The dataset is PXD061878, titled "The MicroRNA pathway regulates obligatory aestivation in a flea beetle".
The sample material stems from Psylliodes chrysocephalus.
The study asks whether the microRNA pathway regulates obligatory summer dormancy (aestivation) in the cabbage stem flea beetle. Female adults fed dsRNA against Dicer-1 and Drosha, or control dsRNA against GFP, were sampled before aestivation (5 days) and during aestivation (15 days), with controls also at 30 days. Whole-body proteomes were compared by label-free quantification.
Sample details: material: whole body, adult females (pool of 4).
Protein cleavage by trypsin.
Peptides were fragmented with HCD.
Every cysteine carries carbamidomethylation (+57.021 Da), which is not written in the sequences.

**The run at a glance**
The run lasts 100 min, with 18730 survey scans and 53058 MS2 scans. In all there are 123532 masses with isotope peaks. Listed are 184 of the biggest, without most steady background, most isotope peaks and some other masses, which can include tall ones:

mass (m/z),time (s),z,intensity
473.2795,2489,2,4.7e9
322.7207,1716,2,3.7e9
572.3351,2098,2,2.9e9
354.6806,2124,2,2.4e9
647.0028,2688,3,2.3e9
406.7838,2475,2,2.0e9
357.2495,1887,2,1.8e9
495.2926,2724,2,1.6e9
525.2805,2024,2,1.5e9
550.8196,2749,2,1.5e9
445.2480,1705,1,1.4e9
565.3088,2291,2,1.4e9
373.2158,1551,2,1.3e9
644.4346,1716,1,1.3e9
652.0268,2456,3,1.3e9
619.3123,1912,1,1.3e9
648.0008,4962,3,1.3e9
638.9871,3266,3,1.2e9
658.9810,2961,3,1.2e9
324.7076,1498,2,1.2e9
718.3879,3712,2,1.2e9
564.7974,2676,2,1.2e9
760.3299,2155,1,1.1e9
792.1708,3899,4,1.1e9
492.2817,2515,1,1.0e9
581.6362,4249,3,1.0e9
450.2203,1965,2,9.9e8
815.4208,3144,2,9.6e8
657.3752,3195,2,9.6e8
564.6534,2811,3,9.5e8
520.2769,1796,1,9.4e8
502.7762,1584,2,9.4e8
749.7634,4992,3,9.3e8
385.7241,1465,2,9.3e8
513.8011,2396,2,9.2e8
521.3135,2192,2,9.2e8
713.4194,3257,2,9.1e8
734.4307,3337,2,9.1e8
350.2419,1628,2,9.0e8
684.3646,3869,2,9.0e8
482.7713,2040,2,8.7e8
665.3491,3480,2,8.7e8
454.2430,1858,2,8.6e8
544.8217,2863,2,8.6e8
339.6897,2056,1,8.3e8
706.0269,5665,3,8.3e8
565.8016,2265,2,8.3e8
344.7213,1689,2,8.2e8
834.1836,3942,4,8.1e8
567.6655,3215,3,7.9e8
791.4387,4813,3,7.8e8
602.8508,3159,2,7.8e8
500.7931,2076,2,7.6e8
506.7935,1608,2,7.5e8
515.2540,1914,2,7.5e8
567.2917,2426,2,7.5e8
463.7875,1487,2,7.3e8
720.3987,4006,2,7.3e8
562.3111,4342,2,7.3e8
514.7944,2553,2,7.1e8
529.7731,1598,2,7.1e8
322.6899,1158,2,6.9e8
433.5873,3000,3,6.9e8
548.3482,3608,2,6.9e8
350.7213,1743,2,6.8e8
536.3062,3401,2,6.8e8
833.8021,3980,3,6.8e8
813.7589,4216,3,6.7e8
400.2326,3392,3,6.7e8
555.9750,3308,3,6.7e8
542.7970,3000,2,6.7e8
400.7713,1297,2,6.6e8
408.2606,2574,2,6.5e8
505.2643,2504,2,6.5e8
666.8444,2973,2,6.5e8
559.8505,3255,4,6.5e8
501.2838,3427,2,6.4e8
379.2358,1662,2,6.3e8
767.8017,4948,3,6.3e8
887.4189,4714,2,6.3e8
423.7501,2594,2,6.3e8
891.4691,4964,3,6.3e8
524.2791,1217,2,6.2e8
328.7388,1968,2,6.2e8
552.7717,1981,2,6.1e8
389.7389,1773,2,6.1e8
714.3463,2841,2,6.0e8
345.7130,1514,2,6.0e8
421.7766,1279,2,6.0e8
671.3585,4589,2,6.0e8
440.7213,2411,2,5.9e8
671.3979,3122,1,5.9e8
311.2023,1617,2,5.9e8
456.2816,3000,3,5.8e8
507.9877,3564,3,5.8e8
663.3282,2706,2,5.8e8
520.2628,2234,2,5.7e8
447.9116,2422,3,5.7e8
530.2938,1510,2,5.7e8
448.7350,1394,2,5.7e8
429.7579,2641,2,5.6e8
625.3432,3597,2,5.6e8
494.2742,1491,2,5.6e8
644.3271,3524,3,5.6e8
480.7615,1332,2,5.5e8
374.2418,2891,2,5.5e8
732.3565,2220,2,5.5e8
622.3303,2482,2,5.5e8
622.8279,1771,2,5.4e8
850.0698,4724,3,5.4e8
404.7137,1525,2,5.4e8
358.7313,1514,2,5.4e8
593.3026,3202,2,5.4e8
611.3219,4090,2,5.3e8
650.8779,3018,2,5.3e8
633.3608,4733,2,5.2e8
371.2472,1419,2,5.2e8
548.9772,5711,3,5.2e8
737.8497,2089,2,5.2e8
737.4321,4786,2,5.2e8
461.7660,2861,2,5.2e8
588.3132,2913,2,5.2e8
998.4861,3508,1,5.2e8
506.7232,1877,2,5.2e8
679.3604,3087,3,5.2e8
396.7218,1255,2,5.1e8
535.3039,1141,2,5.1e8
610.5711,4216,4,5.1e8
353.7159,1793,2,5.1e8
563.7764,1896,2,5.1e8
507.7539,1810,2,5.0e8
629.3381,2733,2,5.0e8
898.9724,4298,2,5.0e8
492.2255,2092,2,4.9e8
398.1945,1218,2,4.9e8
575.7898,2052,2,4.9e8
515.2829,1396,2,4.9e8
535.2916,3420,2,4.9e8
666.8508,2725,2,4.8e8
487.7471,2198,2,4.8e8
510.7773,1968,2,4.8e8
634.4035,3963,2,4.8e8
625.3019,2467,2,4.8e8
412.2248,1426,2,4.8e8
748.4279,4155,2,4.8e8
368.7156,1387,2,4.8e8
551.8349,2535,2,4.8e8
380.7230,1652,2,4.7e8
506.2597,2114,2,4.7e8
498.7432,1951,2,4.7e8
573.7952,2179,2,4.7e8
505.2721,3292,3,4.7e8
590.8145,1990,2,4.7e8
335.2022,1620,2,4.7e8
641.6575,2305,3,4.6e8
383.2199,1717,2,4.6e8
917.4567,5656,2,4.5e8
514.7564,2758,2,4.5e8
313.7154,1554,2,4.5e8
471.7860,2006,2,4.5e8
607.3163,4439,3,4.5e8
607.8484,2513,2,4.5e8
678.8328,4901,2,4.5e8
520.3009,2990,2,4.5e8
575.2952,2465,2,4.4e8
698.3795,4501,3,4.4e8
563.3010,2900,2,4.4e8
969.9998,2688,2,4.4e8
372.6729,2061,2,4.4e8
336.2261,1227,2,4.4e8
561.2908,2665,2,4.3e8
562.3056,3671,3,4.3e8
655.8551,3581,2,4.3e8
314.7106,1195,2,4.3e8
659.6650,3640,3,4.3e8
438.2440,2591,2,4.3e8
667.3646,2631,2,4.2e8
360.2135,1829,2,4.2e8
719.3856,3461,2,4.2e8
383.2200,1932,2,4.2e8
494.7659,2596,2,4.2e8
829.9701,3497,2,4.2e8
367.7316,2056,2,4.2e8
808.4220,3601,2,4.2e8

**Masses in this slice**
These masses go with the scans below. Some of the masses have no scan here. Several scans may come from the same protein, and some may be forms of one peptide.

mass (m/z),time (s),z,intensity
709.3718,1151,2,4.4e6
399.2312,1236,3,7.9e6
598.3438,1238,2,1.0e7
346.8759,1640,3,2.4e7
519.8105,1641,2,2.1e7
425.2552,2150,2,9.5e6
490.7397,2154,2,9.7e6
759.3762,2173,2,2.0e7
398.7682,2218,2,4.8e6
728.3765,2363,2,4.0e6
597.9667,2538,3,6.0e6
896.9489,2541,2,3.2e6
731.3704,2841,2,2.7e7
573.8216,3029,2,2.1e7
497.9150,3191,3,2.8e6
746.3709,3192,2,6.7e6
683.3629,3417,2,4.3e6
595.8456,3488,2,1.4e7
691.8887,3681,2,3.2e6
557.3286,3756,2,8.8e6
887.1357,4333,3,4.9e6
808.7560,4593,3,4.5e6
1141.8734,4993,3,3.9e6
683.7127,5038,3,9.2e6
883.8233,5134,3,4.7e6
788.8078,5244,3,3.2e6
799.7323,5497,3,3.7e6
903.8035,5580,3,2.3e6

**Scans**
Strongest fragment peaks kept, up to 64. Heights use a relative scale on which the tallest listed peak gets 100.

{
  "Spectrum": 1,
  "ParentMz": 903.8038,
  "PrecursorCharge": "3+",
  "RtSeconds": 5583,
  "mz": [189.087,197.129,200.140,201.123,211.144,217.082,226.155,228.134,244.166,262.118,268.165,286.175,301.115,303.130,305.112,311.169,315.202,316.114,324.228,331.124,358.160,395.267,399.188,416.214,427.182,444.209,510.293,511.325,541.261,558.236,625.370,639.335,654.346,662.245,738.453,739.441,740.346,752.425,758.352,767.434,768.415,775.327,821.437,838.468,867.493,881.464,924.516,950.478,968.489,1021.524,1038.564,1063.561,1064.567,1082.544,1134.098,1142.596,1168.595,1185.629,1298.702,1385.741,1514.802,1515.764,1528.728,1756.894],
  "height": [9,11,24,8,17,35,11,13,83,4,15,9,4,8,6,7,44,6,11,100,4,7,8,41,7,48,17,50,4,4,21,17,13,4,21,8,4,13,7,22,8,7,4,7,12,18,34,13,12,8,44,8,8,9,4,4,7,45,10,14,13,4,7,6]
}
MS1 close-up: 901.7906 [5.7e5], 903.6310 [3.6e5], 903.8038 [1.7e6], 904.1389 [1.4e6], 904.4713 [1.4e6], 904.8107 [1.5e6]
Call: SENIPLIADELESLFNGELNPVAPK
Estimated probability: 99%
From: AP-3 complex subunit delta (PSYICH_LOCUS11893, A0A9P0D132)
What each peak is: 244.166 [y2] | 315.202 [y3] | 511.325 [y5] | 625.370 [y6] | 738.453 [y7] | 867.493 [y8] | 924.516 [y9] | 1038.564 [y10] | 1185.629 [y11] | 1298.702 [y12] | 1385.741 [y13] | 1514.802 [y14] | 1756.894 [y16] | 217.082 [b2] | 331.124 [b3] | 444.209 [b4] | 541.261 [b5] | 654.346 [b6] | 767.434 [b7] | 838.468 [b8] | 1082.544 [b10] | 226.155 [y2-H2O] | 1021.524 [y10-NH3] | 1168.595 [y11-NH3] | 427.182 [b4-NH3] | 821.437 [b8-NH3] | 189.087 [a2] | 303.130 [a3] | 416.214 [a4] | 197.129 [internal PV] | 200.140 [internal NI-CO] | 201.123 [internal SL] | 211.144 [internal IP] | 228.134 [internal NI] | 262.118 [internal FN] | 268.165 [internal PVA] | 301.115 [internal NGE] | 311.169 [internal NPV] | 316.114 [internal ADE] | 324.228 [internal IPL] | 358.160 [internal DEL] | 395.267 [internal PLIA] | 510.293 [internal PLIAD] | 639.335 [internal PLIADE]

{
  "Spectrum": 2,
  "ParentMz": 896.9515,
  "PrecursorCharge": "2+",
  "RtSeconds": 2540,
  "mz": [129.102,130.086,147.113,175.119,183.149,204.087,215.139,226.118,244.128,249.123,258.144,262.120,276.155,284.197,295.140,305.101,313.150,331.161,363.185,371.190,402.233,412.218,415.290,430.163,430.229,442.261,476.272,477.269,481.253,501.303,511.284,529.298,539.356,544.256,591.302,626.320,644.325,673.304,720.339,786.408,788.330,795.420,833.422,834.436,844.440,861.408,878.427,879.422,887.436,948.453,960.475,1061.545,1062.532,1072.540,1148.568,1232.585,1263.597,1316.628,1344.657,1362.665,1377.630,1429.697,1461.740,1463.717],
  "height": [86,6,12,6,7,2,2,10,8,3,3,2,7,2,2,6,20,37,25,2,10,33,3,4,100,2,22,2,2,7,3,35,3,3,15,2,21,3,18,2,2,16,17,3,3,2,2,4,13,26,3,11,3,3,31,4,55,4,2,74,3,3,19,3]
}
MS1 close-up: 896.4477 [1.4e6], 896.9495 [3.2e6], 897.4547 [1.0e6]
Call: SDKVVDSIDIEDISEK with an M+1 precursor
Estimated probability: 99%
From: CDGSH iron-sulfur domain-containing protein 2 homologue (PSYICH_LOCUS2289, A0A9P0CHN1)
What each peak is: 147.113 [y1] | 276.155 [y2] | 363.185 [y3] | 476.272 [y4] | 591.302 [y5] | 720.339 [y6] | 833.422 [y7] | 948.453 [y8] | 1061.545 [y9] | 1148.568 [y10] | 1263.597 [y11] | 1362.665 [y12] | 1461.740 [y13] | 795.420 [y14 2+] | 331.161 [b3] | 430.229 [b4] | 529.298 [b5] | 644.325 [b6] | 844.440 [b8] | 1072.540 [b10] | 1316.628 [b12] | 1429.697 [b13] | 129.102 [y1-H2O] | 130.086 [y1-NH3] | 258.144 [y2-H2O] | 1344.657 [y12-H2O] | 786.408 [y14-H2O 2+] | 313.150 [b3-H2O] | 412.218 [b4-H2O] | 511.284 [b5-H2O] | 626.320 [b6-H2O] | 402.233 [a4] | 501.303 [a5] | 887.436 [prec-H2O 2+] | 244.128 [internal DK]

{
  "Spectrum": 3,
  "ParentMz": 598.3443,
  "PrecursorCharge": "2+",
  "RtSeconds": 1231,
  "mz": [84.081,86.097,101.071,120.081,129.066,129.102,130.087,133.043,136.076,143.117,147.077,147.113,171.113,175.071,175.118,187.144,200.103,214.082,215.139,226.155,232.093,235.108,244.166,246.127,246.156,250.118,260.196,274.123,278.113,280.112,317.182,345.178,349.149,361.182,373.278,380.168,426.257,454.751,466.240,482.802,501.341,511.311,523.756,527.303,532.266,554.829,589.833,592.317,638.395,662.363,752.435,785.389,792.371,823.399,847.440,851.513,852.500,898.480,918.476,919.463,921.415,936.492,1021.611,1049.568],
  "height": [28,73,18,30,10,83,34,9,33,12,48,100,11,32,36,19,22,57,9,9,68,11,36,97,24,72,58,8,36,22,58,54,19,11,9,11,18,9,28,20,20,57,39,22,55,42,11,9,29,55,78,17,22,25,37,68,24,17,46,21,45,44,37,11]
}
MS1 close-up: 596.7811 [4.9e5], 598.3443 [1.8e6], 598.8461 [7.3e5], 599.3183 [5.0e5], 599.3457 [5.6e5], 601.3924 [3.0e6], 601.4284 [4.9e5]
Call: SSGLVNHQILK
Estimated probability: 99%
From: CDGSH iron-sulfur domain-containing protein 2 homologue (PSYICH_LOCUS2289, A0A9P0CHN1)
What each peak is: 147.113 [y1] | 260.196 [y2] | 373.278 [y3] | 501.341 [y4] | 638.395 [y5] | 752.435 [y6] | 851.513 [y7] | 426.257 [y7 2+] | 482.802 [y8 2+] | 1021.611 [y9] | 511.311 [y9 2+] | 554.829 [y10 2+] | 175.071 [b2] | 232.093 [b3] | 345.178 [b4] | 823.399 [b8] | 936.492 [b9] | 1049.568 [b10] | 129.102 [y1-H2O] | 130.087 [y1-NH3] | 214.082 [b3-H2O] | 918.476 [b9-H2O] | 919.463 [b9-NH3] | 147.077 [a2] | 317.182 [a4] | 589.833 [prec-NH3 2+] | 143.117 [internal GL-CO] | 171.113 [internal GL] | 380.168 [internal NHQ] | 84.081 [immonium K-NH3] | 86.097 [immonium L/I] | 101.071 [immonium Q]

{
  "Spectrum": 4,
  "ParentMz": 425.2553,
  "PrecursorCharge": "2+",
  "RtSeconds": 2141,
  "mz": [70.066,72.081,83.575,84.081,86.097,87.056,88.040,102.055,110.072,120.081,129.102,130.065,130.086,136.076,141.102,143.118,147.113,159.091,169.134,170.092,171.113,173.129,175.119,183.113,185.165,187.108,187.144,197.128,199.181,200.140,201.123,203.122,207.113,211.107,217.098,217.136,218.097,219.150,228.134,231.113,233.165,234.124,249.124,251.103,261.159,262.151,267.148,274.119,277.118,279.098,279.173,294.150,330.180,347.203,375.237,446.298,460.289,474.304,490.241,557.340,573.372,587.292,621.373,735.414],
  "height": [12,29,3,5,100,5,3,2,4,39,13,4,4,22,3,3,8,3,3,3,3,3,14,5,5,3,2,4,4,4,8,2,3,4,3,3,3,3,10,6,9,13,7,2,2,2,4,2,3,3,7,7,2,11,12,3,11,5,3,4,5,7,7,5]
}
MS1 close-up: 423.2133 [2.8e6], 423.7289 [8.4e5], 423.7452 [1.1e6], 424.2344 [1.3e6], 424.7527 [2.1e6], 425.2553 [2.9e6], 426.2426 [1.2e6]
Call: INFVLSR with an M+1 precursor
Estimated probability: 90%
From: dihydrofolate reductase (PSYICH_LOCUS3106, A0A9P0CPS8)
What each peak is: 175.119 [y1] | 262.151 [y2] | 375.237 [y3] | 474.304 [y4] | 621.373 [y5] | 735.414 [y6] | 228.134 [b2] | 211.107 [b2-NH3] | 200.140 [a2] | 173.129 [internal LS-CO] | 183.113 [internal LS-H2O] | 201.123 [internal LS] | 72.081 [immonium V] | 86.097 [immonium L/I] | 87.056 [immonium N] | 120.081 [immonium F]

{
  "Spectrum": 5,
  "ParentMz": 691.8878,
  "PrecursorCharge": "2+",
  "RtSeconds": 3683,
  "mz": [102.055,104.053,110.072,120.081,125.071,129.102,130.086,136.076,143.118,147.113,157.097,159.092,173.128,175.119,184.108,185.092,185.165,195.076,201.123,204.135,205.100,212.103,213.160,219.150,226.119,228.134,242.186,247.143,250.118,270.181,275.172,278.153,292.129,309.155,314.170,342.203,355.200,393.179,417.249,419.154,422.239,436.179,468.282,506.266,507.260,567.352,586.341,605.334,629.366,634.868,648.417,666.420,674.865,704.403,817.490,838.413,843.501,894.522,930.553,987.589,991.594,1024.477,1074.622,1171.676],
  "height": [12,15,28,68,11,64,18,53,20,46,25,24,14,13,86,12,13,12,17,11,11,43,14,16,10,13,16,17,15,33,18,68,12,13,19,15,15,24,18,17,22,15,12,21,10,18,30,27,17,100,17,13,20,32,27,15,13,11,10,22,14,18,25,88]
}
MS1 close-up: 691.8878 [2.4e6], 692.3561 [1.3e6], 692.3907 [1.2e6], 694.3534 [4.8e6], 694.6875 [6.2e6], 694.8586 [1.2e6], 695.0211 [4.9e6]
Call: NPPSGLIVVIDMK
Estimated probability: 99%
From: CRAL-TRIO domain-containing protein (PSYICH_LOCUS12282, A0A9P0GFM9)
What each peak is: 147.113 [y1] | 278.153 [y2] | 393.179 [y3] | 506.266 [y4] | 605.334 [y5] | 704.403 [y6] | 817.490 [y7] | 987.589 [y9] | 1074.622 [y10] | 1171.676 [y11] | 586.341 [y11 2+] | 634.868 [y12 2+] | 212.103 [b2] | 309.155 [b3] | 129.102 [y1-H2O] | 130.086 [y1-NH3] | 195.076 [b2-NH3] | 292.129 [b3-NH3] | 436.179 [b5-NH3] | 184.108 [a2] | 157.097 [internal PS-CO] | 185.092 [internal PS] | 185.165 [internal IV-CO] | 213.160 [internal IV] | 355.200 [internal PSGL] | 468.282 [internal PSGLI] | 567.352 [internal PSGLIV] | 104.053 [immonium M]

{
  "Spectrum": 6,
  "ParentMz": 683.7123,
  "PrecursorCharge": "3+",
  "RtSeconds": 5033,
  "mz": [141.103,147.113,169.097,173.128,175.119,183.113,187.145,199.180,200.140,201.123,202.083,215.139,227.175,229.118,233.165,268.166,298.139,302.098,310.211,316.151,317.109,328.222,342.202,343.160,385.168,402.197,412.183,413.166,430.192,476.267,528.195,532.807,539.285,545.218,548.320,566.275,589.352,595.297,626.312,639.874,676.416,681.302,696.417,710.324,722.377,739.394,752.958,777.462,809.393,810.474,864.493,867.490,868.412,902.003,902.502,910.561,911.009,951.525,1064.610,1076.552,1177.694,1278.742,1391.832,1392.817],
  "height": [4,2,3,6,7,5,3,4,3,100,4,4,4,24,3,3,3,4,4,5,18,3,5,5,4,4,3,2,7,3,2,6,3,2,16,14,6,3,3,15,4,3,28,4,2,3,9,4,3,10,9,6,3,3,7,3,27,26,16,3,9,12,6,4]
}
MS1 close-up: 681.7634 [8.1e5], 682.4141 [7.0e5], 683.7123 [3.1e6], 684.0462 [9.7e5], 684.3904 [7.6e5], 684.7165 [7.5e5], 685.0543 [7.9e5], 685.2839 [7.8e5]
Call: DLSNDILTLLSSTKPYIR
Estimated probability: 99%
From: AP-3 complex subunit delta (PSYICH_LOCUS11893, A0A9P0D132)
What each peak is: 175.119 [y1] | 548.320 [y4] | 676.416 [y5] | 777.462 [y6] | 864.493 [y7] | 951.525 [y8] | 476.267 [y8 2+] | 1064.610 [y9] | 532.807 [y9 2+] | 1177.694 [y10] | 589.352 [y10 2+] | 1278.742 [y11] | 639.874 [y11 2+] | 1391.832 [y12] | 696.417 [y12 2+] | 752.958 [y13 2+] | 810.474 [y14 2+] | 867.490 [y15 2+] | 911.009 [y16 2+] | 229.118 [b2] | 316.151 [b3] | 430.192 [b4] | 545.218 [b5] | 902.003 [y16-H2O 2+] | 902.502 [y16-NH3 2+] | 298.139 [b3-H2O] | 412.183 [b4-H2O] | 413.166 [b4-NH3] | 528.195 [b5-NH3] | 201.123 [a2] | 402.197 [a4] | 187.145 [internal LT-CO] | 199.180 [internal IL-CO] | 202.083 [internal SN] | 215.139 [internal LT] | 227.175 [internal IL] | 310.211 [internal ILT-H2O] | 317.109 [internal SND] | 328.222 [internal ILT] | 342.202 [internal DIL] | 343.160 [internal NDI]

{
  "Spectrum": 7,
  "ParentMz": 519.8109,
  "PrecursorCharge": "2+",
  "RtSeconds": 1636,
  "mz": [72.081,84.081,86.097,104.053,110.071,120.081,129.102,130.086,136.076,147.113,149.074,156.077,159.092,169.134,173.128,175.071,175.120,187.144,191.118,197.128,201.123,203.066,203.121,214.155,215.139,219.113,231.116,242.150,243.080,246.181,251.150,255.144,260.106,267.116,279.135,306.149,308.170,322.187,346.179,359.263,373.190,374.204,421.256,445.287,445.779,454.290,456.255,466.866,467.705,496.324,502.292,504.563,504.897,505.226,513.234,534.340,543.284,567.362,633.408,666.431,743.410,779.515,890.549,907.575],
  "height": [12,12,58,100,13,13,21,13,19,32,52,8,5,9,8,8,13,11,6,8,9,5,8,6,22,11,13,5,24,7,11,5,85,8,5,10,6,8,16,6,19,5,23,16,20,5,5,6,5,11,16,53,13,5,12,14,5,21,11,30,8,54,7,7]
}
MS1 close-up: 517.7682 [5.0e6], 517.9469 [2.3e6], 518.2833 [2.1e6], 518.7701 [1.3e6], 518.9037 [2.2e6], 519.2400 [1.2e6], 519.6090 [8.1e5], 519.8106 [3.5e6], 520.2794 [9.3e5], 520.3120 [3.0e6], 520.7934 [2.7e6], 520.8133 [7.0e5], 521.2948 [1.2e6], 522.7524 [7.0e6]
Call: MQLVAHLVK
Estimated probability: 99%
From: CDGSH iron-sulfur domain-containing protein 2 homologue (PSYICH_LOCUS2289, A0A9P0CHN1)
What each peak is: 147.113 [y1] | 246.181 [y2] | 359.263 [y3] | 496.324 [y4] | 567.362 [y5] | 666.431 [y6] | 779.515 [y7] | 907.575 [y8] | 454.290 [y8 2+] | 260.106 [b2] | 373.190 [b3] | 129.102 [y1-H2O] | 130.086 [y1-NH3] | 890.549 [y8-NH3] | 445.779 [y8-NH3 2+] | 243.080 [b2-NH3] | 214.155 [internal QL-CO] | 242.150 [internal QL] | 251.150 [internal HL] | 308.170 [internal VAH] | 322.187 [internal AHL] | 421.256 [internal LVAH] | 72.081 [immonium V] | 84.081 [immonium K-NH3] | 86.097 [immonium L/I] | 104.053 [immonium M] | 110.071 [immonium H]

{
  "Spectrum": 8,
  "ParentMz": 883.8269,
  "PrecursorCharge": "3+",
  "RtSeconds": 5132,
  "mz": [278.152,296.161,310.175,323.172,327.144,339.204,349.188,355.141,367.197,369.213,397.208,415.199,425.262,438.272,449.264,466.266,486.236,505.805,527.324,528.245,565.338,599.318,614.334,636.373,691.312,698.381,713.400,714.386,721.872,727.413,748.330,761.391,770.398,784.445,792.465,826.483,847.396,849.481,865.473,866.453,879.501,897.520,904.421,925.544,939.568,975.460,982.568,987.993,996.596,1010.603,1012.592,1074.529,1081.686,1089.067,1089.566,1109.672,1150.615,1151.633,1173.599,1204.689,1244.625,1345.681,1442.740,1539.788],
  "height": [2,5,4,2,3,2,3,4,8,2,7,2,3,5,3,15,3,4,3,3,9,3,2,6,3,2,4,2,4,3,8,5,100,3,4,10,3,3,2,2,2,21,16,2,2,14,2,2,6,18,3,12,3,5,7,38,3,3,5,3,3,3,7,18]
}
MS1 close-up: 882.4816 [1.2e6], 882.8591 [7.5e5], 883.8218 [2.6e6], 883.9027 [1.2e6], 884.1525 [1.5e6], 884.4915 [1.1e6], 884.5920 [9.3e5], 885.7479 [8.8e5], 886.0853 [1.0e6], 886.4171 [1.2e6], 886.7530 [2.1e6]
Call: LGIKDWLALVPPTAVVAGVGYMSYK with an M+1 precursor
Estimated probability: 99%
From: CDGSH iron-sulfur domain-containing protein 2 homologue (PSYICH_LOCUS2289, A0A9P0CHN1)
What each peak is: 310.175 [y2] | 397.208 [y3] | 528.245 [y4] | 691.312 [y5] | 748.330 [y6] | 847.396 [y7] | 904.421 [y8] | 975.460 [y9] | 1074.529 [y10] | 1173.599 [y11] | 1244.625 [y12] | 1345.681 [y13] | 1442.740 [y14] | 721.872 [y14 2+] | 1539.788 [y15] | 770.398 [y15 2+] | 527.324 [b5] | 713.400 [b6] | 826.483 [b7] | 897.520 [b8] | 449.264 [b8 2+] | 1010.603 [b9] | 505.805 [b9 2+] | 1109.672 [b10] | 415.199 [y7-H2O 2+] | 761.391 [y15-H2O 2+] | 879.501 [b8-H2O] | 278.152 [internal PPT-H2O] | 296.161 [internal PPT] | 367.197 [internal PPTA] | 369.213 [internal PTAV] | 466.266 [internal PPTAV] | 486.236 [internal DWLA] | 565.338 [internal PPTAVV]

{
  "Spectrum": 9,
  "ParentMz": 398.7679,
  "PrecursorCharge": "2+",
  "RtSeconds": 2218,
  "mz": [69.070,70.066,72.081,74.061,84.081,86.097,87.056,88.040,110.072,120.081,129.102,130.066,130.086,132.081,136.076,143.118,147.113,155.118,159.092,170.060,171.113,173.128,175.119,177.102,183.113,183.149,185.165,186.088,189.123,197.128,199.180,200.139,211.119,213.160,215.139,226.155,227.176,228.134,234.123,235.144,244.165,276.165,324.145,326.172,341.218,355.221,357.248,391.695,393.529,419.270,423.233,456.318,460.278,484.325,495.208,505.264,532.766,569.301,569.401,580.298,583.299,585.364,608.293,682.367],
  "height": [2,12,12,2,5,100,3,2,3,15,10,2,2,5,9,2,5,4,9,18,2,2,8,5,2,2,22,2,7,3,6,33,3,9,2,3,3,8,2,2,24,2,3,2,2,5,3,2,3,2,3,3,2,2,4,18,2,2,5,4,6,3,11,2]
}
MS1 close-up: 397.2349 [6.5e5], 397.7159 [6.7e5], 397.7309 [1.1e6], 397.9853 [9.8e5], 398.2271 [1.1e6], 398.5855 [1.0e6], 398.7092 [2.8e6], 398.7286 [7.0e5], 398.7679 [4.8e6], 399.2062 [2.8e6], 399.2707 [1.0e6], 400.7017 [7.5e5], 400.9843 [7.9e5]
Call: no peptide assigned

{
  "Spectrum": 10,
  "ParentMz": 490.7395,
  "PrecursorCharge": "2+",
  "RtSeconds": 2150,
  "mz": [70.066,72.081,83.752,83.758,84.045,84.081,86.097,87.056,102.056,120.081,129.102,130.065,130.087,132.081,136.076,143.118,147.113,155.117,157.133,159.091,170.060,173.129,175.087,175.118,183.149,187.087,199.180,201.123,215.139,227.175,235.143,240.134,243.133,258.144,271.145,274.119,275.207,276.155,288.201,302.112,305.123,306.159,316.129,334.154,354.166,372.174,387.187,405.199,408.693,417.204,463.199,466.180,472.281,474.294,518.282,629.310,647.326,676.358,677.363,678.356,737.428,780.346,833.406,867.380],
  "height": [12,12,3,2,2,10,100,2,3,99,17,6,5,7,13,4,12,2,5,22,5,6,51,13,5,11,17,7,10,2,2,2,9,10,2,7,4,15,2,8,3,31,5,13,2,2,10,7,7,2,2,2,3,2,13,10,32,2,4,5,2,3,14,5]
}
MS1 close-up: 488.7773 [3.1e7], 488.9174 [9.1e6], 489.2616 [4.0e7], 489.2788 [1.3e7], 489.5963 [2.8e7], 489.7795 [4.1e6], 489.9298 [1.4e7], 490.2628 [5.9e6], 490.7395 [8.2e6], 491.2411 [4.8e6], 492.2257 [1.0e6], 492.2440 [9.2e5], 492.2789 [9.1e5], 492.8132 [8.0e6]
Call: FWEIEEK
Estimated probability: 99%
From: CRAL-TRIO domain-containing protein (PSYICH_LOCUS12282, A0A9P0GFM9)
What each peak is: 147.113 [y1] | 276.155 [y2] | 405.199 [y3] | 518.282 [y4] | 647.326 [y5] | 833.406 [y6] | 417.204 [y6 2+] | 334.154 [b2] | 463.199 [b3] | 129.102 [y1-H2O] | 130.087 [y1-NH3] | 258.144 [y2-H2O] | 387.187 [y3-H2O] | 629.310 [y5-H2O] | 408.693 [y6-NH3 2+] | 306.159 [a2] | 215.139 [internal EI-CO] | 243.133 [internal EI] | 316.129 [internal WE] | 354.166 [internal EIE-H2O] | 372.174 [internal EIE] | 84.045 [immonium E-H2O] | 84.081 [immonium K-NH3] | 86.097 [immonium L/I] | 102.056 [immonium E] | 120.081 [immonium F] | 159.091 [immonium W]

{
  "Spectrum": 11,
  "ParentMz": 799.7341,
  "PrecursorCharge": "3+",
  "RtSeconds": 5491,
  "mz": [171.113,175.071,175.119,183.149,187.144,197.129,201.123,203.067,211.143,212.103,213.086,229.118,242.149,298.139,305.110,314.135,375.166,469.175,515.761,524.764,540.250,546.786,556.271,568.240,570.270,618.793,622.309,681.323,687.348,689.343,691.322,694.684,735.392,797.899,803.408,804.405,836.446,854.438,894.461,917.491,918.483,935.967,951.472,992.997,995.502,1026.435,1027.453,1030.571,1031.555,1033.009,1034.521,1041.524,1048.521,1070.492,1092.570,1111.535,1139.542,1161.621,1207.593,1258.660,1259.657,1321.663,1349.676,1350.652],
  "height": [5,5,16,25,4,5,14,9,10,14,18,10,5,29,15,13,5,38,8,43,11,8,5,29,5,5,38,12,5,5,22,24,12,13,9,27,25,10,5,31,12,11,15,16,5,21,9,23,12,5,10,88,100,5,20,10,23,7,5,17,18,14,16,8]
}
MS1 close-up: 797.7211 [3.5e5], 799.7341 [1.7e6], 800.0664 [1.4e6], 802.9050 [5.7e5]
Call: unidentified

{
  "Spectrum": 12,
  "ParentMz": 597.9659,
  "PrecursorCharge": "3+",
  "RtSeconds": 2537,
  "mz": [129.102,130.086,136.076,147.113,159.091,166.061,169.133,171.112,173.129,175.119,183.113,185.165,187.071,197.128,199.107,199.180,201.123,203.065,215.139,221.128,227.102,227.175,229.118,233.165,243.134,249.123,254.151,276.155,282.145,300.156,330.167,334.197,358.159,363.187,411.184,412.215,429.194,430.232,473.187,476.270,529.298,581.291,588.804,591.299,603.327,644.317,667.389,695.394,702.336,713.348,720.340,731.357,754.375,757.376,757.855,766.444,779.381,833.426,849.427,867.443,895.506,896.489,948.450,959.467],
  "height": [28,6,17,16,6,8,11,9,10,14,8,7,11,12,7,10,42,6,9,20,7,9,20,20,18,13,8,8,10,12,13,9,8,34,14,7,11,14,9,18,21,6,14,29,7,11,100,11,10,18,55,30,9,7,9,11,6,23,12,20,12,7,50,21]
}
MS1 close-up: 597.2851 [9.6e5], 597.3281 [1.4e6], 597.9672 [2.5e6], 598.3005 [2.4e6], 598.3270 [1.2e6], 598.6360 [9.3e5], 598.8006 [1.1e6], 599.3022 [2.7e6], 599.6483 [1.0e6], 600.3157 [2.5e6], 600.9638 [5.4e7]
Call: SDKVVDSIDIEDISEK
Estimated probability: 99%
From: CDGSH iron-sulfur domain-containing protein 2 homologue (PSYICH_LOCUS2289, A0A9P0CHN1)
What each peak is: 147.113 [y1] | 276.155 [y2] | 363.187 [y3] | 476.270 [y4] | 591.299 [y5] | 720.340 [y6] | 833.426 [y7] | 948.450 [y8] | 203.065 [b2] | 430.232 [b4] | 529.298 [b5] | 644.317 [b6] | 731.357 [b7] | 959.467 [b9] | 129.102 [y1-H2O] | 130.086 [y1-NH3] | 702.336 [y6-H2O] | 412.215 [b4-H2O] | 713.348 [b7-H2O] | 330.167 [internal ISE] | 358.159 [internal DIE] | 473.187 [internal DIED]

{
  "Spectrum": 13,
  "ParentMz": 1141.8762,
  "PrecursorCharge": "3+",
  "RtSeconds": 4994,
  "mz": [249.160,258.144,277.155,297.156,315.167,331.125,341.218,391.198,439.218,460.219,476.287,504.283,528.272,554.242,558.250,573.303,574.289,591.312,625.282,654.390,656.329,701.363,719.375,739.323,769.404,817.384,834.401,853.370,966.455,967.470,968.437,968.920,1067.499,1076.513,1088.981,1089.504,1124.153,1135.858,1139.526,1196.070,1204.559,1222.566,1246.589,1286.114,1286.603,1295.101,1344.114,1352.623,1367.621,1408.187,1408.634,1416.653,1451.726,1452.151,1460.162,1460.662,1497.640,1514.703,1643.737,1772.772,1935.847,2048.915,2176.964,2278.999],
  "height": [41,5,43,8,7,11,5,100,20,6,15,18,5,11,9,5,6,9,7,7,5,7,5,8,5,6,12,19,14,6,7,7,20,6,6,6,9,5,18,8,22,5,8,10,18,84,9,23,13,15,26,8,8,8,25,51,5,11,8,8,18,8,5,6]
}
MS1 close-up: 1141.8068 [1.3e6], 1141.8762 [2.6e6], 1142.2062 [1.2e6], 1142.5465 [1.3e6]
Call: YLNLSQDPTLTQIYEEFYHTINNADYEK with an M+1 precursor
Estimated probability: 99%
From: Protein kinase C and casein kinase substrate in neurons protein 1 (PSYICH_LOCUS11676, A0A9P0D618)
What each peak is: 439.218 [y3] | 554.242 [y4] | 625.282 [y5] | 739.323 [y6] | 853.370 [y7] | 966.455 [y8] | 1067.499 [y9] | 1204.559 [y10] | 1367.621 [y11] | 1514.703 [y12] | 1643.737 [y13] | 1772.772 [y14] | 1935.847 [y15] | 968.437 [y15 2+] | 2048.915 [y16] | 2176.964 [y17] | 1088.981 [y17 2+] | 1139.526 [y18 2+] | 1196.070 [y19 2+] | 1246.589 [y20 2+] | 1295.101 [y21 2+] | 1352.623 [y22 2+] | 1416.653 [y23 2+] | 1460.162 [y24 2+] | 277.155 [b2] | 391.198 [b3] | 504.283 [b4] | 591.312 [b5] | 719.375 [b6] | 834.401 [b7] | 258.144 [y2-H2O] | 1286.114 [y21-H2O 2+] | 1286.603 [y21-NH3 2+] | 1344.114 [y22-NH3 2+] | 573.303 [b5-H2O] | 574.289 [b5-NH3] | 701.363 [b6-H2O] | 817.384 [b7-NH3] | 249.160 [a2] | 476.287 [a4] | 1135.858 [prec-NH3 3+] | 297.156 [internal NLS-H2O] | 315.167 [internal NLS] | 331.125 [internal SQD] | 341.218 [internal LNL] | 1460.662 [y24 2+ isotope]

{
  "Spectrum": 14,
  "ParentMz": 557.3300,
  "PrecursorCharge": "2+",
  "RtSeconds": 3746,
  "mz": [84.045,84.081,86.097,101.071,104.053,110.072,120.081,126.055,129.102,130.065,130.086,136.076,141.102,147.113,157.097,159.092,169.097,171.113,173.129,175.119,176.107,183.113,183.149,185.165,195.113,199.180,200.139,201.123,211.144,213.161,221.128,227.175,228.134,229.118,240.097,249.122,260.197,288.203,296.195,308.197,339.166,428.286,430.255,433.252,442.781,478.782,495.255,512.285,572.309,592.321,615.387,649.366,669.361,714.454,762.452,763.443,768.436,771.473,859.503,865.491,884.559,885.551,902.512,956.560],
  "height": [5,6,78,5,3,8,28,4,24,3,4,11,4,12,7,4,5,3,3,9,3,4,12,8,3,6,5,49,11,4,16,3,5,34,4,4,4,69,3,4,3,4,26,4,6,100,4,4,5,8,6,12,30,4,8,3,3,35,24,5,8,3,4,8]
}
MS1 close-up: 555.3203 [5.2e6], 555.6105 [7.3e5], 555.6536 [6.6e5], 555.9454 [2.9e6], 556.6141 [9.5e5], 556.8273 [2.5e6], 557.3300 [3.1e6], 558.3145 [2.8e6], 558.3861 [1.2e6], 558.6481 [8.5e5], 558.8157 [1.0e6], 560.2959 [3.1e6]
Call: none found

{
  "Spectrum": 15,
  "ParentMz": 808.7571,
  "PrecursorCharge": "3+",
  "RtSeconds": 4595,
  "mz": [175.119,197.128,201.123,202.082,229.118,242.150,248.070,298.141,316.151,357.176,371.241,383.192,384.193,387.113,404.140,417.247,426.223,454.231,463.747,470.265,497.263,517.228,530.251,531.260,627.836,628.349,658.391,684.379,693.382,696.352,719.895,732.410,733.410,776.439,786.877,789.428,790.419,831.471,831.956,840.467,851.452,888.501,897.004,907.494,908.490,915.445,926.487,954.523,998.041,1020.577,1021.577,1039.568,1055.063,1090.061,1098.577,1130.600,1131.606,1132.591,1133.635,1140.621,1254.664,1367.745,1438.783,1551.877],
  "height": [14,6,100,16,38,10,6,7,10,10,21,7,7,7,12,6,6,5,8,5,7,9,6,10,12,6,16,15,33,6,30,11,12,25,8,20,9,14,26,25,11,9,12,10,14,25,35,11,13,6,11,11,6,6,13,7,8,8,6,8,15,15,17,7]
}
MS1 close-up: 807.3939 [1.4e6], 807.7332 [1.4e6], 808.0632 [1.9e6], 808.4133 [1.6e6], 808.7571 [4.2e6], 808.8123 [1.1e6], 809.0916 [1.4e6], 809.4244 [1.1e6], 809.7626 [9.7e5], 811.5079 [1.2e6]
Call: DLSNSDIQLALNTIHMSSIPVR
Estimated probability: 99%
From: CRAL-TRIO domain-containing protein (PSYICH_LOCUS12282, A0A9P0GFM9)
What each peak is: 175.119 [y1] | 371.241 [y3] | 658.391 [y6] | 789.428 [y7] | 926.487 [y8] | 463.747 [y8 2+] | 1039.568 [y9] | 1140.621 [y10] | 1254.664 [y11] | 627.836 [y11 2+] | 1367.745 [y12] | 684.379 [y12 2+] | 1438.783 [y13] | 719.895 [y13 2+] | 1551.877 [y14] | 776.439 [y14 2+] | 840.467 [y15 2+] | 897.004 [y16 2+] | 954.523 [y17 2+] | 998.041 [y18 2+] | 1055.063 [y19 2+] | 1098.577 [y20 2+] | 229.118 [b2] | 316.151 [b3] | 517.228 [b5] | 831.956 [y15-NH3 2+] | 888.501 [y16-NH3 2+] | 1090.061 [y20-NH3 2+] | 298.141 [b3-H2O] | 201.123 [a2] | 197.128 [internal PV] | 202.082 [internal SN] | 242.150 [internal IQ] | 357.176 [internal DIQ] | 404.140 [internal SNSD] | 470.265 [internal DIQL]

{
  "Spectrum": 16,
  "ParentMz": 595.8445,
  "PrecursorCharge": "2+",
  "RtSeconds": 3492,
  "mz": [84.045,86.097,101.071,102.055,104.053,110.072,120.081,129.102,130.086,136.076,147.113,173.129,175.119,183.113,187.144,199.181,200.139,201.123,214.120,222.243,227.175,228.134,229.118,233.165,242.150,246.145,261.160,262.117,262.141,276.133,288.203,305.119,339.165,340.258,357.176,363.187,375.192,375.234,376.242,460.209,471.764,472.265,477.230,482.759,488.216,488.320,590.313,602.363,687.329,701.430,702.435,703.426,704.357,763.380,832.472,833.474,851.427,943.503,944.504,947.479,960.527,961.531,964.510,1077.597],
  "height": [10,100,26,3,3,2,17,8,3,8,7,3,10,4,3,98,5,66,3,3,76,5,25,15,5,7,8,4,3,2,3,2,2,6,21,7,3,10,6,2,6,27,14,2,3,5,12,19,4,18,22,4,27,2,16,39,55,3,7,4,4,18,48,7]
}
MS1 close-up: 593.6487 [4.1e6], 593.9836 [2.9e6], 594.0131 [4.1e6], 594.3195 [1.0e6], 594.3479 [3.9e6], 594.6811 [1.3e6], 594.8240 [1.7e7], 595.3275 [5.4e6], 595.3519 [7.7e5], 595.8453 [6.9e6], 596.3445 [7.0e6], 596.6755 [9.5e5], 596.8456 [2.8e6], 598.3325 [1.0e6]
Call: LLIFNLNTDK
Estimated probability: 99%
From: Protein yellow (PSYICH_LOCUS2014, A0A9P0G5F6)
What each peak is: 147.113 [y1] | 262.141 [y2] | 363.187 [y3] | 477.230 [y4] | 590.313 [y5] | 704.357 [y6] | 851.427 [y7] | 964.510 [y8] | 482.759 [y8 2+] | 1077.597 [y9] | 227.175 [b2] | 340.258 [b3] | 129.102 [y1-H2O] | 130.086 [y1-NH3] | 460.209 [y4-NH3] | 687.329 [y6-NH3] | 947.479 [y8-NH3] | 199.181 [a2] | 200.139 [internal NL-CO] | 228.134 [internal NL] | 233.165 [internal IF-CO] | 261.160 [internal IF] | 262.117 [internal FN] | 86.097 [immonium L/I] | 120.081 [immonium F]
Likely co-fragmented peptide: DLQMVNISLR, charge 2, m/z 594.83; its peaks: 175.119 [y1] | 229.118 [b2] | 288.203 [y2] | 357.176 [b3] | 375.234 [y3] | 488.216 [b4] | 488.320 [y4] | 602.363 [y5] | 701.430 [y6] | 832.472 [y7] | 960.527 [y8]

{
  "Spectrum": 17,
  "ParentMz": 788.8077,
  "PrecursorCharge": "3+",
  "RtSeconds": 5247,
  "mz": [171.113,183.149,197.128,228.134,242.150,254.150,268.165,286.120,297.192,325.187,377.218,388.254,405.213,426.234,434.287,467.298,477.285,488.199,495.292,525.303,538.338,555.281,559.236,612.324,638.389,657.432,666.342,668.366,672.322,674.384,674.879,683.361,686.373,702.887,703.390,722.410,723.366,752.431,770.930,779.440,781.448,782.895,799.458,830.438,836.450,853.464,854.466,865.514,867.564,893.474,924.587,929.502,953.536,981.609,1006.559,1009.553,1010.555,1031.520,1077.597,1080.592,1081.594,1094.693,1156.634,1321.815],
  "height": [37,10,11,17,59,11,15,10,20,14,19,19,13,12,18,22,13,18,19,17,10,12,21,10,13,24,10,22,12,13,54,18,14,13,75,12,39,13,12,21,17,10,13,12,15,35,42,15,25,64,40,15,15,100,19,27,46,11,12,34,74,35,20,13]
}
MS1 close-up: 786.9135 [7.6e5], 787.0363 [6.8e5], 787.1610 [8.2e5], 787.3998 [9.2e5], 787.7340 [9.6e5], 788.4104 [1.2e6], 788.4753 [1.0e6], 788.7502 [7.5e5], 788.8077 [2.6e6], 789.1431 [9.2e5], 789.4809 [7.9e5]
Call: AVAYPVTGAVLGGIIGGPIGLVAGLK with an M+1 precursor
Estimated probability: 99%
From: t-SNARE coiled-coil homology domain-containing protein (PSYICH_LOCUS8988, A0A9P0GCR7)
What each peak is: 388.254 [y4] | 657.432 [y7] | 867.564 [y9] | 434.287 [y9 2+] | 924.587 [y10] | 981.609 [y11] | 1094.693 [y12] | 1321.815 [y15] | 171.113 [b2] | 242.150 [b3] | 405.213 [b4] | 830.438 [b9] | 929.502 [b10] | 1156.634 [b13] | 1081.594 [b12-H2O] | 377.218 [a4] | 228.134 [internal GAV] | 268.165 [internal GPI] | 325.187 [internal IGGP] | 426.234 [internal PVTGA] | 525.303 [internal PVTGAV]

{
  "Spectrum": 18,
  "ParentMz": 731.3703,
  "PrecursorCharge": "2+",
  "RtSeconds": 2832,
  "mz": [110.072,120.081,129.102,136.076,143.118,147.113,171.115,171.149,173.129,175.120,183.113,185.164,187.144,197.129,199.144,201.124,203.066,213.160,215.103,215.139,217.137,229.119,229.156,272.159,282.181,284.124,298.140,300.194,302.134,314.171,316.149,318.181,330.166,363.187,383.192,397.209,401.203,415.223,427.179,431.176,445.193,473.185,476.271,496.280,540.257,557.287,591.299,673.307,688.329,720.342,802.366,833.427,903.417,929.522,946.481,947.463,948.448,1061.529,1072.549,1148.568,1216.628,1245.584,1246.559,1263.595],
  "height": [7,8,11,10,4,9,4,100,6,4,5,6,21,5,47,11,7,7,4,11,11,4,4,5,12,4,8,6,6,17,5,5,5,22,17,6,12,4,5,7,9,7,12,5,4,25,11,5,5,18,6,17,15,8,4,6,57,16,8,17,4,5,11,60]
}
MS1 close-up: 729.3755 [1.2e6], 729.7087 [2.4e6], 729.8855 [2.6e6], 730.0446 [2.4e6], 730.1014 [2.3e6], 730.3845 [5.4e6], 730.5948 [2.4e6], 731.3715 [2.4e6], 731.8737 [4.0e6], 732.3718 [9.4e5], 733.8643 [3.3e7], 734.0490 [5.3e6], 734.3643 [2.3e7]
Against scan 12, the neutral mass is about 330.15 Da lighter. Recurring here: that scan's y1, y3, y4, y5, y6, y7 and y8. Moved by the same mass: scan 12's b5 to 199.144 (b2 here), b6 to 314.171 (b3 here), b7 to 401.203 (b4 here).
Call: VVDSIDIEDISEK
Estimated probability: 99%
From: CDGSH iron-sulfur domain-containing protein 2 homologue (PSYICH_LOCUS2289, A0A9P0CHN1)
What each peak is: 147.113 [y1] | 363.187 [y3] | 476.271 [y4] | 591.299 [y5] | 720.342 [y6] | 833.427 [y7] | 948.448 [y8] | 1061.529 [y9] | 1148.568 [y10] | 1263.595 [y11] | 199.144 [b2] | 314.171 [b3] | 401.203 [b4] | 129.102 [y1-H2O] | 1245.584 [y11-H2O] | 1246.559 [y11-NH3] | 383.192 [b4-H2O] | 496.280 [b5-H2O] | 171.149 [a2] | 173.129 [internal SI-CO] | 183.113 [internal SI-H2O] | 201.124 [internal SI] | 203.066 [internal DS] | 215.103 [internal VD] | 229.119 [internal ID] | 284.124 [internal VDS-H2O] | 298.140 [internal DSI-H2O] | 302.134 [internal VDS] | 316.149 [internal DSI] | 330.166 [internal ISE] | 431.176 [internal DSID] | 445.193 [internal EDIS] | 473.185 [internal DIED]

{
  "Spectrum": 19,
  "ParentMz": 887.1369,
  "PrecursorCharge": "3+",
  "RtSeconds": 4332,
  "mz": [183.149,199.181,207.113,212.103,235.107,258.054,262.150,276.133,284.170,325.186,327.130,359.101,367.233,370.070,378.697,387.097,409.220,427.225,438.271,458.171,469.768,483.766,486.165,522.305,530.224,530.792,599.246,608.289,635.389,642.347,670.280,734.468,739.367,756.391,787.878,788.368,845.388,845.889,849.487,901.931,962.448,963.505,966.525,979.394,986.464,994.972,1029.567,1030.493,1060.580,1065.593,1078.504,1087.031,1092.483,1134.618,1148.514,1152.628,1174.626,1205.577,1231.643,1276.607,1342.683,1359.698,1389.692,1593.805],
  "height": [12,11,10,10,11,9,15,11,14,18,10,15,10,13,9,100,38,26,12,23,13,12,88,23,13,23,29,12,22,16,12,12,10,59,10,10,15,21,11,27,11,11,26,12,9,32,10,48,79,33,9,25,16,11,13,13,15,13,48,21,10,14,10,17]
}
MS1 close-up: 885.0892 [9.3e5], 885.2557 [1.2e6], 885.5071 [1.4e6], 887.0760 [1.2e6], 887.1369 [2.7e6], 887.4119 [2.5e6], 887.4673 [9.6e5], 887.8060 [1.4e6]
Call: KVDAEVNPLVSFQGNPNDVLIFSR with an M+1 precursor
Estimated probability: 99%
From: Serpin domain-containing protein (PSYICH_LOCUS14389, A0A9P0D9C2)
What each peak is: 262.150 [y2] | 409.220 [y3] | 522.305 [y4] | 635.389 [y5] | 849.487 [y7] | 1060.580 [y9] | 530.792 [y9 2+] | 1174.626 [y10] | 1231.643 [y11] | 1359.698 [y12] | 1593.805 [y14] | 642.347 [b6] | 756.391 [b7] | 378.697 [b7 2+] | 427.225 [b8 2+] | 966.525 [b9] | 483.766 [b9 2+] | 1065.593 [b10] | 1152.628 [b11] | 1342.683 [y12-NH3] | 325.186 [b3-H2O] | 739.367 [b7-NH3] | 1134.618 [b11-H2O] | 207.113 [internal SF-CO] | 212.103 [internal NP] | 235.107 [internal SF] | 276.133 [internal FQ] | 327.130 [internal PND]

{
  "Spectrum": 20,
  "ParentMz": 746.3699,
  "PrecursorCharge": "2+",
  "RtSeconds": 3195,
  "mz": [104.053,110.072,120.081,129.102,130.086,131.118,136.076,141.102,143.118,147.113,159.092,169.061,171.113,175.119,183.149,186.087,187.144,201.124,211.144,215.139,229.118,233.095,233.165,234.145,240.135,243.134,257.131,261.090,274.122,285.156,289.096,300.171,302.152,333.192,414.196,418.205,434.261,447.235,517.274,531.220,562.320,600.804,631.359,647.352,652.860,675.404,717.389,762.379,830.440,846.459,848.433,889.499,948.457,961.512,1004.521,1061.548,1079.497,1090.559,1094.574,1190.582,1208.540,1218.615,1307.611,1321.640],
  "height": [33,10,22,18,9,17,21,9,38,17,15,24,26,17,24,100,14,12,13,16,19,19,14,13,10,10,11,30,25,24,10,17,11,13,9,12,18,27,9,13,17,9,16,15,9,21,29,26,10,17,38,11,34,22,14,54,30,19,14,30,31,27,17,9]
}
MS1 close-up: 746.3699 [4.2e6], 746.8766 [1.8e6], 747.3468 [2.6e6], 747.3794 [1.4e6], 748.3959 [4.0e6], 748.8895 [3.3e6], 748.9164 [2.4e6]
Call: LCQELMSLVNER
Estimated probability: 99%
From: Protein kinase C and casein kinase substrate in neurons protein 1 (PSYICH_LOCUS11676, A0A9P0D618)
What each peak is: 175.119 [y1] | 418.205 [y3] | 517.274 [y4] | 717.389 [y6] | 848.433 [y7] | 961.512 [y8] | 1090.559 [y9] | 1218.615 [y10] | 274.122 [b2] | 531.220 [b4] | 600.804 [y10-H2O 2+] | 104.053 [immonium M]
Likely co-fragmented peptide: GQVEMWDTVNWK, charge 2, m/z 746.85; its peaks: 147.113 [y1] | 186.087 [b2] | 285.156 [b3] | 333.192 [y2] | 414.196 [b4] | 447.235 [y3] | 647.352 [y5] | 762.379 [y6] | 948.457 [y7] | 1079.497 [y8] | 1208.540 [y9] | 1307.611 [y10]

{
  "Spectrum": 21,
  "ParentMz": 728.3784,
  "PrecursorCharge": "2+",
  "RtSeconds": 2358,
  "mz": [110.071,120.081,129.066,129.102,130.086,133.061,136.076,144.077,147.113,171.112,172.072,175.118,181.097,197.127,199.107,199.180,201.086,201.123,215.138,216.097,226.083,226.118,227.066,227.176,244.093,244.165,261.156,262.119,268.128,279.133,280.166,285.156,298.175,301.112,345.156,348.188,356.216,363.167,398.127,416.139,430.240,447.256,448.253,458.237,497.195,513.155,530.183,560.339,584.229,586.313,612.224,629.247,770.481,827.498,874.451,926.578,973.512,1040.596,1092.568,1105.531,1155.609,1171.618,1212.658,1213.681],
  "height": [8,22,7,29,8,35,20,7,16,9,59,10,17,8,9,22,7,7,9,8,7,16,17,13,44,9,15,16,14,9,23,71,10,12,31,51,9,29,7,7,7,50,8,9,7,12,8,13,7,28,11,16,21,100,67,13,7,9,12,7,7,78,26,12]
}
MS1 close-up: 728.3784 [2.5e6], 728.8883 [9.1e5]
Call: DQGDNVGPLIVSNK
Estimated probability: 99%
From: CDGSH iron-sulfur domain-containing protein 2 homologue (PSYICH_LOCUS2289, A0A9P0CHN1)
What each peak is: 147.113 [y1] | 261.156 [y2] | 348.188 [y3] | 447.256 [y4] | 560.339 [y5] | 770.481 [y7] | 827.498 [y8] | 1212.658 [y12] | 244.093 [b2] | 301.112 [b3] | 416.139 [b4] | 530.183 [b5] | 629.247 [b6] | 129.102 [y1-H2O] | 130.086 [y1-NH3] | 226.083 [b2-H2O] | 227.066 [b2-NH3] | 398.127 [b4-H2O] | 513.155 [b5-NH3] | 612.224 [b6-NH3] | 216.097 [a2]

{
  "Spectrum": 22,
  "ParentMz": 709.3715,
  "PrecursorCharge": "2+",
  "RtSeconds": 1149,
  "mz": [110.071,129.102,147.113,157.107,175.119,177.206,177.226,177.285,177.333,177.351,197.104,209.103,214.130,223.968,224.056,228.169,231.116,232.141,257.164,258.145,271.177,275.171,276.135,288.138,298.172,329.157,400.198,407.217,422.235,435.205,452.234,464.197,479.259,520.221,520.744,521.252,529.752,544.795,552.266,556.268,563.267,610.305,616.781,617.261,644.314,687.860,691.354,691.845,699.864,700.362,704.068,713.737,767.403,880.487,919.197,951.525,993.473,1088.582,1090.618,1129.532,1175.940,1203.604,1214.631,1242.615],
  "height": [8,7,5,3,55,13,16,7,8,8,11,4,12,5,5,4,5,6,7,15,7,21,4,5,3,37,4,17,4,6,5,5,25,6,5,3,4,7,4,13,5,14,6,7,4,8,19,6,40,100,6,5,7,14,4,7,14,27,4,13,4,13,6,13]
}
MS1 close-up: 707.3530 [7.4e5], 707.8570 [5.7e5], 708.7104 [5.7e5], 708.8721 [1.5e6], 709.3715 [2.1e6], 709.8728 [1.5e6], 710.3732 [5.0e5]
Call: no reliable match

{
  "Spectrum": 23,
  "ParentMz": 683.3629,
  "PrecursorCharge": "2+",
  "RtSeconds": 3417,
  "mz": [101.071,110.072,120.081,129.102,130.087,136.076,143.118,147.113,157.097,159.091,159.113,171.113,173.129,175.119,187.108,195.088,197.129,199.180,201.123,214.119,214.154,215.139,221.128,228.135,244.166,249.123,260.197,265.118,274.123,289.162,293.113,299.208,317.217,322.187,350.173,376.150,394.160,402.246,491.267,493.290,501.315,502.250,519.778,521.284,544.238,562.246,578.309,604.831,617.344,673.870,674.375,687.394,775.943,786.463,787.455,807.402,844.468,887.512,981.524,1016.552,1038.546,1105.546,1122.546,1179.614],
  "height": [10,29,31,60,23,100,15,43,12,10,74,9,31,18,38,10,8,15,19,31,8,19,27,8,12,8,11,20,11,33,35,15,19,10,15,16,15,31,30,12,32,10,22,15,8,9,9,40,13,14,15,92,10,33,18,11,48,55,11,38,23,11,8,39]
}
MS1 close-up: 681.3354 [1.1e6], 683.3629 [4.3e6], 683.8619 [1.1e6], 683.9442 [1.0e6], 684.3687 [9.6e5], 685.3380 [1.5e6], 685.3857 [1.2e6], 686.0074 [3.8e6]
Call: SVYETVWVIGGR
Estimated probability: 99%
From: dihydrofolate reductase (PSYICH_LOCUS3106, A0A9P0CPS8)
What each peak is: 175.119 [y1] | 289.162 [y3] | 402.246 [y4] | 501.315 [y5] | 687.394 [y6] | 786.463 [y7] | 887.512 [y8] | 1016.552 [y9] | 1179.614 [y10] | 187.108 [b2] | 350.173 [b3] | 562.246 [b5-H2O] | 159.113 [a2] | 143.118 [internal IG-CO] | 171.113 [internal IG] | 173.129 [internal TV-CO] | 201.123 [internal TV] | 228.135 [internal IGG] | 265.118 [internal YE-CO] | 293.113 [internal YE] | 376.150 [internal YET-H2O] | 394.160 [internal YET] | 136.076 [immonium Y] | 159.091 [immonium W]

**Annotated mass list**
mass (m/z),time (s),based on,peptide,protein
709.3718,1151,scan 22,unlabelled,-
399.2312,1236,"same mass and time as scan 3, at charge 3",SSGLVNHQILK,CDGSH iron-sulfur domain-containing protein 2 homologue (A0A9P0CHN1)
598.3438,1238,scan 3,SSGLVNHQILK,CDGSH iron-sulfur domain-containing protein 2 homologue (A0A9P0CHN1)
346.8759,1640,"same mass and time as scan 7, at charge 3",MQLVAHLVK,CDGSH iron-sulfur domain-containing protein 2 homologue (A0A9P0CHN1)
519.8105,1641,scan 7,MQLVAHLVK,CDGSH iron-sulfur domain-containing protein 2 homologue (A0A9P0CHN1)
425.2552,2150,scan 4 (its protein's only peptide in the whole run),INFVLSR with an M+1 precursor,dihydrofolate reductase (A0A9P0CPS8) (rests on one peptide)
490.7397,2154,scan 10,FWEIEEK,CRAL-TRIO domain-containing protein (A0A9P0GFM9)
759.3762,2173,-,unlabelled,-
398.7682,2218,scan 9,unlabelled,-
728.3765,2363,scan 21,DQGDNVGPLIVSNK,CDGSH iron-sulfur domain-containing protein 2 homologue (A0A9P0CHN1)
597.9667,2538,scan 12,SDKVVDSIDIEDISEK,CDGSH iron-sulfur domain-containing protein 2 homologue (A0A9P0CHN1)
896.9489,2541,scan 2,SDKVVDSIDIEDISEK with an M+1 precursor,CDGSH iron-sulfur domain-containing protein 2 homologue (A0A9P0CHN1)
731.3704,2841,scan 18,VVDSIDIEDISEK,CDGSH iron-sulfur domain-containing protein 2 homologue (A0A9P0CHN1)
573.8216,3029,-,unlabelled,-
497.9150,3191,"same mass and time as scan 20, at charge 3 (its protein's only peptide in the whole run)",LCQELMSLVNER,Protein kinase C and casein kinase substrate in neurons protein 1 (A0A9P0D618) (rests on one peptide)
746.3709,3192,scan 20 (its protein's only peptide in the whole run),LCQELMSLVNER,Protein kinase C and casein kinase substrate in neurons protein 1 (A0A9P0D618) (rests on one peptide)
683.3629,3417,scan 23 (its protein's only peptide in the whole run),SVYETVWVIGGR,dihydrofolate reductase (A0A9P0CPS8) (rests on one peptide)
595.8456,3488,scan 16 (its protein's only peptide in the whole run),LLIFNLNTDK,Protein yellow (A0A9P0G5F6) (rests on one peptide)
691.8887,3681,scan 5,NPPSGLIVVIDMK,CRAL-TRIO domain-containing protein (A0A9P0GFM9)
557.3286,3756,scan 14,unlabelled,-
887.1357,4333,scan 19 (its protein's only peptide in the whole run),KVDAEVNPLVSFQGNPNDVLIFSR with an M+1 precursor,Serpin domain-containing protein (A0A9P0D9C2) (rests on one peptide)
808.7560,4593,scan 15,DLSNSDIQLALNTIHMSSIPVR,CRAL-TRIO domain-containing protein (A0A9P0GFM9)
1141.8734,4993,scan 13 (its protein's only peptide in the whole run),YLNLSQDPTLTQIYEEFYHTINNADYEK with an M+1 precursor,Protein kinase C and casein kinase substrate in neurons protein 1 (A0A9P0D618) (rests on one peptide)
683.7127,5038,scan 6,DLSNDILTLLSSTKPYIR,AP-3 complex subunit delta (A0A9P0D132)
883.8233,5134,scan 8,LGIKDWLALVPPTAVVAGVGYMSYK with an M+1 precursor,CDGSH iron-sulfur domain-containing protein 2 homologue (A0A9P0CHN1)
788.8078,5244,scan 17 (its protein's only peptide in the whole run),AVAYPVTGAVLGGIIGGPIGLVAGLK with an M+1 precursor,t-SNARE coiled-coil homology domain-containing protein (A0A9P0GCR7) (rests on one peptide)
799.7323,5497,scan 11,unlabelled,-
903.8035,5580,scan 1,SENIPLIADELESLFNGELNPVAPK,AP-3 complex subunit delta (A0A9P0D132)

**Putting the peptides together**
- Scans 1 and 6: 2 peptides of AP-3 complex subunit delta (PSYICH_LOCUS11893, A0A9P0D132). These scans cover residues 146-163 and 606-630 of its 952 residues.
- Scans 2, 3, 7, 8, 12, 18 and 21: 6 peptides of CDGSH iron-sulfur domain-containing protein 2 homologue (PSYICH_LOCUS2289, A0A9P0CHN1). These scans cover residues 1-9, 31-55, 68-78, 80-95 and 120-133 of its 134 residues.
- Scans 4 and 23: 2 peptides of dihydrofolate reductase (PSYICH_LOCUS3106, A0A9P0CPS8). These scans cover residues 71-77 and 108-119 of its 188 residues.
- Scans 5, 10 and 15: 3 peptides of CRAL-TRIO domain-containing protein (PSYICH_LOCUS12282, A0A9P0GFM9). These scans cover residues 90-111, 151-163 and 273-279 of its 291 residues.
- Scans 13 and 20: 2 peptides of Protein kinase C and casein kinase substrate in neurons protein 1 (PSYICH_LOCUS11676, A0A9P0D618). These scans cover residues 36-47 and 252-279 of its 470 residues.